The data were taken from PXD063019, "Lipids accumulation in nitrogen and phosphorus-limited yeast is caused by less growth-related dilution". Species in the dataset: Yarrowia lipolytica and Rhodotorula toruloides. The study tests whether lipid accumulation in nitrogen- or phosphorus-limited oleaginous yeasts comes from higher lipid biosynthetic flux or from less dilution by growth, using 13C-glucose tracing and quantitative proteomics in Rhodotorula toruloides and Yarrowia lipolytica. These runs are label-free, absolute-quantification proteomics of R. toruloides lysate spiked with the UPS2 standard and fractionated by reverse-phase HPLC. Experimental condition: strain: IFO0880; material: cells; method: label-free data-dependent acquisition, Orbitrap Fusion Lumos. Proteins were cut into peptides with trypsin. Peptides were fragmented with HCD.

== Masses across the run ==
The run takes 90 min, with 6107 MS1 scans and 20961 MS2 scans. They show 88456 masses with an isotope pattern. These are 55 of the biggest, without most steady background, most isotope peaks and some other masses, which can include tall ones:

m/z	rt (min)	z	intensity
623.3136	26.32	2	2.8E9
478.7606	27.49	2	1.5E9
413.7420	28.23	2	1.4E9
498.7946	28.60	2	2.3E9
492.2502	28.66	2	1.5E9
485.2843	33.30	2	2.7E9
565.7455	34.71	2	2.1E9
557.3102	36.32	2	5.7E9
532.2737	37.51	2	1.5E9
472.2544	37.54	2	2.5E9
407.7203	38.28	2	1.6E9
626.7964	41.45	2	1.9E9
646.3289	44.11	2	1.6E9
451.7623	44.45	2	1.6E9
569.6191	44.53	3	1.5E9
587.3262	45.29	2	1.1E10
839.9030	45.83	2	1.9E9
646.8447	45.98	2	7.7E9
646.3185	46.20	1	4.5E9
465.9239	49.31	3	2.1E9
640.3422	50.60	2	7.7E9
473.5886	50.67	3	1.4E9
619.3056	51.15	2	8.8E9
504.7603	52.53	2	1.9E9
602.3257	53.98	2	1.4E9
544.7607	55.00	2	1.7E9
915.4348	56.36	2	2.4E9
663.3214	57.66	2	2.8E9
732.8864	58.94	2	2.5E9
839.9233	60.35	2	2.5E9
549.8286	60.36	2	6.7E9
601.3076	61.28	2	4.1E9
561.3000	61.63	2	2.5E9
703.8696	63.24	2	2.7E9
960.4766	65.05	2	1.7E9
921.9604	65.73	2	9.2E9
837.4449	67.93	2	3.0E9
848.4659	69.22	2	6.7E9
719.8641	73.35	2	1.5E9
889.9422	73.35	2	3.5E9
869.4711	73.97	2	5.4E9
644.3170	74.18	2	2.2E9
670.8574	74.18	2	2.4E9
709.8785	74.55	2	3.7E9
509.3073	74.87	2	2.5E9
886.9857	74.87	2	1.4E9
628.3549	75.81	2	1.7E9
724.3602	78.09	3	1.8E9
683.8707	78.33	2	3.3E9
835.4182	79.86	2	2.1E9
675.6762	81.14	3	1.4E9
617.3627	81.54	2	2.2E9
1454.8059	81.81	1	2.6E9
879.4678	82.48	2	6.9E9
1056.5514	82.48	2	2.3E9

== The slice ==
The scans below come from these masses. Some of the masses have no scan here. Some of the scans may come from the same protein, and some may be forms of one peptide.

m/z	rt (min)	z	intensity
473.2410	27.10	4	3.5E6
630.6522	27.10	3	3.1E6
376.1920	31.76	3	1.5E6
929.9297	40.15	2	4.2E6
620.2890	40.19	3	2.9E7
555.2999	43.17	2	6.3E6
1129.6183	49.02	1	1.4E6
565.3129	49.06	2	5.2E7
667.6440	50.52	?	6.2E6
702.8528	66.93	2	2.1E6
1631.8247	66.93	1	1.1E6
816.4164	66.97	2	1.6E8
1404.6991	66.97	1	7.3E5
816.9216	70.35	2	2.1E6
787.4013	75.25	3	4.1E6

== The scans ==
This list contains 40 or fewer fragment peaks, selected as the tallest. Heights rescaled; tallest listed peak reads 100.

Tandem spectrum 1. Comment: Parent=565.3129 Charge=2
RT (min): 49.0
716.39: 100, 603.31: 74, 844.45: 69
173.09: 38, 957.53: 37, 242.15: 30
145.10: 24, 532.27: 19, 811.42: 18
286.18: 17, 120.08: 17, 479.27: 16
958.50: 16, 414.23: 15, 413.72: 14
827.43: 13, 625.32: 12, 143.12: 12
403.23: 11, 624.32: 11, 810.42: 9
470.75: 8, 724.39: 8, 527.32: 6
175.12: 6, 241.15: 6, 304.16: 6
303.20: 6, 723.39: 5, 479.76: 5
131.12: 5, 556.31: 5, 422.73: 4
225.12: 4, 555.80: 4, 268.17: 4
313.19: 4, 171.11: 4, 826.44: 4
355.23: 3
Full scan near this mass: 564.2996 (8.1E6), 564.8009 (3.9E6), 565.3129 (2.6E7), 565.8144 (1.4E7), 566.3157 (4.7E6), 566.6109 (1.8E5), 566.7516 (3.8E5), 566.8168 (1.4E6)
Matched peaks: 145.10 -> a2, 173.09 -> b2, 175.12 -> y1, 242.15 -> int(LQ), 268.17 -> b3-18, 286.18 -> b3, 304.16 -> y2, 313.19 -> int(ALQ), 355.23 -> int(LQL), 403.23 -> y3, 413.72 -> y7-18^2, 414.23 -> b4, 422.73 -> y7^2, 470.75 -> y8-17^2, 479.27 -> y8^2, 527.32 -> b5, 532.27 -> y4, 556.31 -> precursor-18^2, 603.31 -> y5, 716.39 -> y6, 826.44 -> y7-18, 827.43 -> y7-17, 844.45 -> y7, 957.53 -> y8
Rank 1: TALQLAEVER (confidence 99%)
Protein: BY PROTMAP: gi|472587376|gb|EMS24875.1| putative methyltransferase c20orf7 mitochondrial [Rhodosporidium toruloides NP11] gi|647401305|emb|CDR47451.1| RHTO0S14e03840g1_1 [Rhodosporidium toruloides] (FGENESH: predicted gene_2.656, A0A0K3CEK5)

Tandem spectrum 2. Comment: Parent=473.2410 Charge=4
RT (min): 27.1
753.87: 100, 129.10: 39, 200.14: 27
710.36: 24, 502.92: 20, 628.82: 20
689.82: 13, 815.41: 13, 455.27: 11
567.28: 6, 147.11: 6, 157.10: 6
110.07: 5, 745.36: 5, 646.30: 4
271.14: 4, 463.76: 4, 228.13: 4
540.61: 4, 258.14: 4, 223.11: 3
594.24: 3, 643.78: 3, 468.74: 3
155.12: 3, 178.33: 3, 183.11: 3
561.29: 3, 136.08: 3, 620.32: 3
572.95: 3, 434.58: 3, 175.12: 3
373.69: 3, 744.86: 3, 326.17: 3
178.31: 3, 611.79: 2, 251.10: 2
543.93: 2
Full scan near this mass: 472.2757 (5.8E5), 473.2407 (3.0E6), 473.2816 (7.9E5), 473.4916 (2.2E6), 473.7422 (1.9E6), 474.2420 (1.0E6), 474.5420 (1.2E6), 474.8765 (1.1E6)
Matched peaks: 129.10 -> a2, 136.08 -> imm. Y, 147.11 -> y1, 157.10 -> b2, 200.14 -> int(NI-28), 223.11 -> int(SY-28), 228.13 -> int(NI), 251.10 -> int(SY), 271.14 -> b3, 373.69 -> y6^2, 468.74 -> precursor-18^4, 502.92 -> y13^3, 540.61 -> y14^3, 561.29 -> y4, 620.32 -> y11-17^2, 628.82 -> y11^2, 710.36 -> y12^2, 744.86 -> y13-18^2, 745.36 -> y13-17^2, 753.87 -> y13^2
Rank 1: GVNISYGRPAEGQEERK (confidence 99%)
Protein: P-loop containing nucleoside triphosphate hydrolase protein (FGENESH: predicted gene_9.292, A0A0K3CKU9)

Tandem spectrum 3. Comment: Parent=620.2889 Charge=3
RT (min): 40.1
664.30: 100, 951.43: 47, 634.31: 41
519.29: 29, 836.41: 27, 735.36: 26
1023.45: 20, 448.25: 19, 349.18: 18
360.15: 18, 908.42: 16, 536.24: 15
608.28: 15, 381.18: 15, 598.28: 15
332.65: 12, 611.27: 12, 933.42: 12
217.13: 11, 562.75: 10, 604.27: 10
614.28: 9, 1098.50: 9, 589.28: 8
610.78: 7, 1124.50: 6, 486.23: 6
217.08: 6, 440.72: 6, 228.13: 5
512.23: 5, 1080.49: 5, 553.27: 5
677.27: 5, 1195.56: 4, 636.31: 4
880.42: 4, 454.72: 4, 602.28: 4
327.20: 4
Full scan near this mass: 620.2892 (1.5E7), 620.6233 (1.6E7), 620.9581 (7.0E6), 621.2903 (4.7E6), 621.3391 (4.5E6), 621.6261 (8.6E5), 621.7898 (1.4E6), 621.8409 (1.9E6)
Matched peaks: 217.08 -> int(DT), 332.65 -> b5^2, 349.18 -> y3, 360.15 -> int(PFD), 381.18 -> b6^2, 448.25 -> y4, 454.72 -> b7^2, 512.23 -> b8^2, 519.29 -> y5, 536.24 -> b4, 562.75 -> b9^2, 589.28 -> y11-18^2, 598.28 -> y11^2, 604.27 -> b10-18^2, 614.28 -> precursor-18^3, 634.31 -> y6, 636.31 -> a5, 664.30 -> b5, 677.27 -> int(PFDTTD), 735.36 -> y7, 836.41 -> y8, 880.42 -> a7, 908.42 -> b7, 933.42 -> y9-18, 951.43 -> y9, 1023.45 -> b8, 1080.49 -> y10-18, 1098.50 -> y10, 1124.50 -> b9, 1195.56 -> y11
Rank 1: SRYEQPFDTTDAVSSR (confidence 99%)
Protein: Uncharacterized protein (AAT19DRAFT_15428, A0A2T0A763)

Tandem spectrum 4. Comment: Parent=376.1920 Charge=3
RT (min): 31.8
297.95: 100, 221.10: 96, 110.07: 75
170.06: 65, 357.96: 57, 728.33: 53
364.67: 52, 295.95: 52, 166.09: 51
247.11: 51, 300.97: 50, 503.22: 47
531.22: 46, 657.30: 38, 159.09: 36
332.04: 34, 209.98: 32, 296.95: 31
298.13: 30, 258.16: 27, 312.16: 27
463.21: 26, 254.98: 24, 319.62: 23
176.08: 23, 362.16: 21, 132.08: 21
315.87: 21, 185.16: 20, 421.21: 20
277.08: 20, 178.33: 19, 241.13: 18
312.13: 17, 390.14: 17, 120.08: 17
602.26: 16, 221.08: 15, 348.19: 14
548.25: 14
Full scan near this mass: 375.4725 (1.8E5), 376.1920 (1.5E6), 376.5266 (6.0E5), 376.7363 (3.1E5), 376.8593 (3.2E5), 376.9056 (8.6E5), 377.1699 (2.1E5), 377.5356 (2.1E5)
Matched peaks: 110.07 -> imm. H, 159.09 -> imm. W, 166.09 -> y4-17^2, 258.16 -> a2, 348.19 -> y4, 364.67 -> y8^2, 421.21 -> y9^2, 463.21 -> y5, 657.30 -> y7, 728.33 -> y8
Rank 1: WVLAGHN[+0.9840]GSGK (confidence 98%)
Protein: P-loop containing nucleoside triphosphate hydrolase protein (FGENESH: predicted gene_9.292, A0A0K3CKU9)

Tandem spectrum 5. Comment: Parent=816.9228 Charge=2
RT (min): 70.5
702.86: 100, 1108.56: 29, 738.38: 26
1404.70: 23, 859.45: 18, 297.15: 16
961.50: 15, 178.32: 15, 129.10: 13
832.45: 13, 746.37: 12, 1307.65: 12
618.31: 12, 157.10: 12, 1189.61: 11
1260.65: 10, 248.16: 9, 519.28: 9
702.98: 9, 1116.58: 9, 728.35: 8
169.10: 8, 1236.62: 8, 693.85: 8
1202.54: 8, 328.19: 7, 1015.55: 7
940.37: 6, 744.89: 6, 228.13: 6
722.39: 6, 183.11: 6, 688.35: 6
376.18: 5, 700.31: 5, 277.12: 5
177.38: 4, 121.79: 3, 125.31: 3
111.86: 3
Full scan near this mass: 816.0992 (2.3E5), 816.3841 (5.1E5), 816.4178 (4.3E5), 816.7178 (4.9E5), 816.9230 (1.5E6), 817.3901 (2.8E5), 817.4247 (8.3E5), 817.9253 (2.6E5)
Matched peaks: 129.10 -> a2, 157.10 -> b2, 169.10 -> int(AP), 228.13 -> b3, 248.16 -> y2, 297.15 -> int(PAQ), 519.28 -> y5, 693.85 -> y13-18^2, 702.86 -> y13^2, 738.38 -> y14^2, 832.45 -> y8, 961.50 -> y9, 1108.56 -> y10, 1236.62 -> y11, 1307.65 -> y12, 1404.70 -> y13
Rank 1: GVAPAQFEAELAAETK picked at isotope +1 (confidence 90%)
Protein: Pescadillo homolog (FGENESH: predicted gene_8.443, A0A0K3CJ99)

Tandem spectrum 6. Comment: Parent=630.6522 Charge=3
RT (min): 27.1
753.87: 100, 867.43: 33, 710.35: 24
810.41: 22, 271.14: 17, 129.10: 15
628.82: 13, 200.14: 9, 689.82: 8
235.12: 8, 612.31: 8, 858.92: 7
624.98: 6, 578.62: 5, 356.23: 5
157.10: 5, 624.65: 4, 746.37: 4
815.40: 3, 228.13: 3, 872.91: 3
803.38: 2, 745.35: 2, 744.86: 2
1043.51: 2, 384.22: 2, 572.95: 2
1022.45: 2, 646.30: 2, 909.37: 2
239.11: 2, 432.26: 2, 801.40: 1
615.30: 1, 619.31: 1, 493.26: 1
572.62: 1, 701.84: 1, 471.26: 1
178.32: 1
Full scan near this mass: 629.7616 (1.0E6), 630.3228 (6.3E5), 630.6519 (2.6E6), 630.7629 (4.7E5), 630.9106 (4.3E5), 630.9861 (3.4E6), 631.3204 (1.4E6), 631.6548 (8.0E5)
Same neutral mass as scan 2, in a different charge state and at about the same time. Shared peaks include that scan's b2, b3, y11^2, y12^2 and y13^2.
Matched peaks: 129.10 -> a2, 157.10 -> b2, 200.14 -> int(NI-28), 228.13 -> int(NI), 271.14 -> b3, 356.23 -> a4, 384.22 -> b4, 432.26 -> y3, 471.26 -> b5, 578.62 -> y15^3, 624.65 -> precursor-18^3, 624.98 -> precursor-17^3, 628.82 -> y11^2, 701.84 -> y12-17^2, 710.35 -> y12^2, 744.86 -> y13-18^2, 745.35 -> y13-17^2, 746.37 -> y6, 753.87 -> y13^2, 801.40 -> y14-18^2, 810.41 -> y14^2, 858.92 -> y15-17^2, 867.43 -> y15^2, 1043.51 -> y9
Rank 1: GVNISYGRPAEGQEERK (confidence 99%)
Protein: P-loop containing nucleoside triphosphate hydrolase protein (FGENESH: predicted gene_9.292, A0A0K3CKU9)

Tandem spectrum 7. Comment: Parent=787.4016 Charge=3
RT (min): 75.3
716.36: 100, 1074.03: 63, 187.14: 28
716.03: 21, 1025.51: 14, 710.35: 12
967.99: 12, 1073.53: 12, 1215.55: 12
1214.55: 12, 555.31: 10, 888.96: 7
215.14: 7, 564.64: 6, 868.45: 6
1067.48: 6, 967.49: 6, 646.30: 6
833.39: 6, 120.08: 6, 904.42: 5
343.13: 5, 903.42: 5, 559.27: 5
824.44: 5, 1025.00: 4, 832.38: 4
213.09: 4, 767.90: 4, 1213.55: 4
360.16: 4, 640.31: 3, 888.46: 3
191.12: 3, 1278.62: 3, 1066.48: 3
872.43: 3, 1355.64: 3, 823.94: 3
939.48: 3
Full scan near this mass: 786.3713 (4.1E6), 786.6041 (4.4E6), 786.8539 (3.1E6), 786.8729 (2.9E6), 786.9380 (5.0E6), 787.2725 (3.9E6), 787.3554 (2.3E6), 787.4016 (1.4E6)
Matched peaks: 187.14 -> a2, 215.14 -> b2, 555.31 -> y5, 716.03 -> y19^3, 823.94 -> y14^2, 824.44 -> y14^2 M+1, 872.43 -> y7, 888.46 -> y15^2, 888.96 -> y15^2 M+1, 967.49 -> y17^2, 967.99 -> y17^2 M+1, 1025.00 -> y18^2, 1067.48 -> y9-17, 1073.53 -> y19^2, 1278.62 -> y11
Rank 1: TLPDGTEIVRPPPDWMPPVDK (confidence 90%)
Protein: Vacuolar import and degradation protein 21 (FGENESH: predicted gene_9.394, A0A0K3CKG9)

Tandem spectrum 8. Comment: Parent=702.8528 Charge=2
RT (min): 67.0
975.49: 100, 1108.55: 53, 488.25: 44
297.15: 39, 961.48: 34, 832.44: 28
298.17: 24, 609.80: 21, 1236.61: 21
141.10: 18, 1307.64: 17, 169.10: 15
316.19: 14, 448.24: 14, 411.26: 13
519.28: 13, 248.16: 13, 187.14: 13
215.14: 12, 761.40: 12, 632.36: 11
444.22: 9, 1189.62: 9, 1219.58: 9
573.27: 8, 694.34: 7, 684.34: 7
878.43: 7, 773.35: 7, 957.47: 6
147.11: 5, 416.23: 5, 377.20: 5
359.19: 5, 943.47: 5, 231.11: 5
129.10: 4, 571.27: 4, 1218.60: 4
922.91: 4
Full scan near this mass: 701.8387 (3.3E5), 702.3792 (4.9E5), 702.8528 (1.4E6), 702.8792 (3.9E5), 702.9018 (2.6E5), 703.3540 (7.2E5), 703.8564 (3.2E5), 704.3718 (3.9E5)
Matched peaks: 129.10 -> y1-18, 141.10 -> a2, 147.11 -> y1, 169.10 -> b2, 248.16 -> y2, 297.15 -> b3, 359.19 -> y3-18, 377.20 -> y3, 416.23 -> a4, 444.22 -> b4, 448.24 -> y4, 519.28 -> y5, 573.27 -> b5, 609.80 -> y11-18^2, 632.36 -> y6, 694.34 -> precursor-17^2, 761.40 -> y7, 773.35 -> b7, 832.44 -> y8, 943.47 -> y9-18, 957.47 -> b9, 961.48 -> y9, 1108.55 -> y10, 1218.60 -> y11-18, 1219.58 -> y11-17, 1236.61 -> y11, 1307.64 -> y12
Rank 1: PAQFEAELAAETK (confidence 99%)
Protein: Pescadillo homolog (FGENESH: predicted gene_8.443, A0A0K3CJ99)

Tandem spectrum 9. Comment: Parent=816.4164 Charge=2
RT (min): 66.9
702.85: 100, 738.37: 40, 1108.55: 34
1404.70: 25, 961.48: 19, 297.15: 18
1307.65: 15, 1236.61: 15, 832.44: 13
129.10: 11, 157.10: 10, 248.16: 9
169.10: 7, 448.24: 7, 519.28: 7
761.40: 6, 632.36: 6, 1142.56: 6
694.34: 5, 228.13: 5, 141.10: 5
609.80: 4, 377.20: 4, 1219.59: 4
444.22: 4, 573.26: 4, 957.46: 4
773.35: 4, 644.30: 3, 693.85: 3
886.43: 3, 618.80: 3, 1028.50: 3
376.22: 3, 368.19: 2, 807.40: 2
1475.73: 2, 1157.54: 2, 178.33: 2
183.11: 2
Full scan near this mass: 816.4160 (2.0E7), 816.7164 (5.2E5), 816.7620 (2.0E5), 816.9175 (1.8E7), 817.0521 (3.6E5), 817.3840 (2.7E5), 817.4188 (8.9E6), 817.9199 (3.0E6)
Compared with scan 8, the neutral mass is about 227.13 Da heavier. The two peak together, so the shorter may have broken off the longer in the ion source. The peaks in common include that scan's y5, y6, y7, y8, y9, y10, y11 and y12.
Matched peaks: 129.10 -> a2, 141.10 -> int(AP-28), 157.10 -> b2, 169.10 -> int(AP), 228.13 -> b3, 248.16 -> y2, 297.15 -> int(PAQ), 368.19 -> int(APAQ), 377.20 -> y3, 444.22 -> int(PAQF), 448.24 -> y4, 519.28 -> y5, 573.26 -> int(PAQFE), 609.80 -> y11-18^2, 618.80 -> y11^2, 632.36 -> y6, 644.30 -> int(PAQFEA), 693.85 -> y13-18^2, 694.34 -> y13-17^2, 702.85 -> y13^2, 738.37 -> y14^2, 761.40 -> y7, 807.40 -> precursor-18^2, 832.44 -> y8, 961.48 -> y9, 1108.55 -> y10, 1219.59 -> y11-17, 1236.61 -> y11, 1307.65 -> y12, 1404.70 -> y13, 1475.73 -> y14
Rank 1: GVAPAQFEAELAAETK (confidence 99%)
Protein: Pescadillo homolog (FGENESH: predicted gene_8.443, A0A0K3CJ99)

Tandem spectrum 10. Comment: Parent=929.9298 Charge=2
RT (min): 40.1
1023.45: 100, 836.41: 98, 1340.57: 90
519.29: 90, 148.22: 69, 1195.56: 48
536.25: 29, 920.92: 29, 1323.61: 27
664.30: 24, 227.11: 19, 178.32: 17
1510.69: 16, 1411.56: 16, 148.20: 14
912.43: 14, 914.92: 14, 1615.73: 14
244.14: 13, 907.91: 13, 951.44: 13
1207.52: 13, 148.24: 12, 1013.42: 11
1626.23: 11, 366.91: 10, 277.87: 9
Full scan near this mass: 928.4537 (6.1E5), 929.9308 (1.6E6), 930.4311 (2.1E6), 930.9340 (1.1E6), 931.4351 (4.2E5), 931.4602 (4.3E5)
Same neutral mass as scan 3, in a different charge state and at about the same time. The peaks in common include scan 3's b4, b5, b8, y5, y8, y9 and y11.
Matched peaks: 227.11 -> b2-17, 244.14 -> b2, 519.29 -> y5, 536.25 -> b4, 664.30 -> b5, 836.41 -> y8, 920.92 -> precursor-18^2, 951.44 -> y9, 1023.45 -> b8, 1195.56 -> y11, 1207.52 -> b10-18, 1323.61 -> y12, 1340.57 -> b11, 1510.69 -> b13, 1615.73 -> y14
Rank 1: SRYEQPFDTTDAVSSR (confidence 90%)
Protein: Uncharacterized protein (AAT19DRAFT_15428, A0A2T0A763)

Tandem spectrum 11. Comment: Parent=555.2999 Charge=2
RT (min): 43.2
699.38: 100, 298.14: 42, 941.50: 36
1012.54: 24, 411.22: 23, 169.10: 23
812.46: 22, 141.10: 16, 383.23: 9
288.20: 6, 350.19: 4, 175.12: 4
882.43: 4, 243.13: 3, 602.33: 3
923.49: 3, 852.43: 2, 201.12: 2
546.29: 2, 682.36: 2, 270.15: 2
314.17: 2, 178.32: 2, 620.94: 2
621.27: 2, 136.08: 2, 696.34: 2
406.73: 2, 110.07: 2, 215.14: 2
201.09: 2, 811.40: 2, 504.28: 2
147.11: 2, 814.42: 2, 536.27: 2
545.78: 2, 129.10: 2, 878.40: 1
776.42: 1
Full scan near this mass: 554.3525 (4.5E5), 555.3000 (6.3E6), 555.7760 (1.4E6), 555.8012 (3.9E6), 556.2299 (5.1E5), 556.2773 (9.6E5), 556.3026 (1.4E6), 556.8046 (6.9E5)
Matched peaks: 141.10 -> a2, 169.10 -> b2, 175.12 -> y1, 201.09 -> int(AE), 215.14 -> int(EL-28), 243.13 -> int(EL), 270.15 -> a3, 288.20 -> y2, 298.14 -> b3, 314.17 -> int(AEL), 350.19 -> y6^2, 383.23 -> a4, 406.73 -> y7^2, 411.22 -> b4, 546.29 -> precursor-18^2, 602.33 -> y5, 682.36 -> y6-17, 699.38 -> y6, 812.46 -> y7, 923.49 -> y8-18, 941.50 -> y8, 1012.54 -> y9
Rank 1: PAELPNAELR (confidence 99%)
Protein: Vacuolar import and degradation protein 21 (FGENESH: predicted gene_9.394, A0A0K3CKG9)

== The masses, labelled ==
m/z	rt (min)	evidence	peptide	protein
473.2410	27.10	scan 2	GVNISYGRPAEGQEERK	P-loop containing nucleoside triphosphate hydrolase protein (A0A0K3CKU9)
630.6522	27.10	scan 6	GVNISYGRPAEGQEERK	P-loop containing nucleoside triphosphate hydrolase protein (A0A0K3CKU9)
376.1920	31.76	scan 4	WVLAGHN[+0.9840]GSGK	P-loop containing nucleoside triphosphate hydrolase protein (A0A0K3CKU9)
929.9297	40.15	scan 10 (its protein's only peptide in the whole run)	SRYEQPFDTTDAVSSR	Uncharacterized protein (A0A2T0A763) (rests on one peptide)
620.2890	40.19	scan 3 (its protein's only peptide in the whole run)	SRYEQPFDTTDAVSSR	Uncharacterized protein (A0A2T0A763) (rests on one peptide)
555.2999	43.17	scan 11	PAELPNAELR	Vacuolar import and degradation protein 21 (A0A0K3CKG9)
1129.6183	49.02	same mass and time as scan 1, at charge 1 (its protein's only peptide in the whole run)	TALQLAEVER	BY PROTMAP: gi|472587376|gb|EMS24875.1| putative methyltransferase c20orf7 mitochondrial [Rhodosporidium toruloides NP11] gi|647401305|emb|CDR47451.1| RHTO0S14e03840g1_1 [Rhodosporidium toruloides] (A0A0K3CEK5) (rests on one peptide)
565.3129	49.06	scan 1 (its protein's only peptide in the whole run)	TALQLAEVER	BY PROTMAP: gi|472587376|gb|EMS24875.1| putative methyltransferase c20orf7 mitochondrial [Rhodosporidium toruloides NP11] gi|647401305|emb|CDR47451.1| RHTO0S14e03840g1_1 [Rhodosporidium toruloides] (A0A0K3CEK5) (rests on one peptide)
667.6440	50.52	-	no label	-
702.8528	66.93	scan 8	PAQFEAELAAETK	Pescadillo homolog (A0A0K3CJ99)
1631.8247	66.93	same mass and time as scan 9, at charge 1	GVAPAQFEAELAAETK	Pescadillo homolog (A0A0K3CJ99)
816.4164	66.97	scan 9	GVAPAQFEAELAAETK	Pescadillo homolog (A0A0K3CJ99)
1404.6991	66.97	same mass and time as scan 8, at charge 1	PAQFEAELAAETK	Pescadillo homolog (A0A0K3CJ99)
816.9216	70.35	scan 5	GVAPAQFEAELAAETK picked at isotope +1	Pescadillo homolog (A0A0K3CJ99)
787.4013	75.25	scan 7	TLPDGTEIVRPPPDWMPPVDK	Vacuolar import and degradation protein 21 (A0A0K3CKG9)

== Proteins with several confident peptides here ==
- Scans 2, 4 and 6: 2 peptides of P-loop containing nucleoside triphosphate hydrolase protein (FGENESH: predicted gene_9.292, A0A0K3CKU9). These scans cover residues 339-355 and 370-380 of its 570 residues.
- Scans 5, 8 and 9: 2 peptides of Pescadillo homolog (FGENESH: predicted gene_8.443, A0A0K3CJ99). These scans cover residues 551-566 of its 639 residues.
- Scans 7 and 11: 2 peptides of Vacuolar import and degradation protein 21 (FGENESH: predicted gene_9.394, A0A0K3CKG9). These scans cover residues 751-760 and 824-844 of its 1056 residues.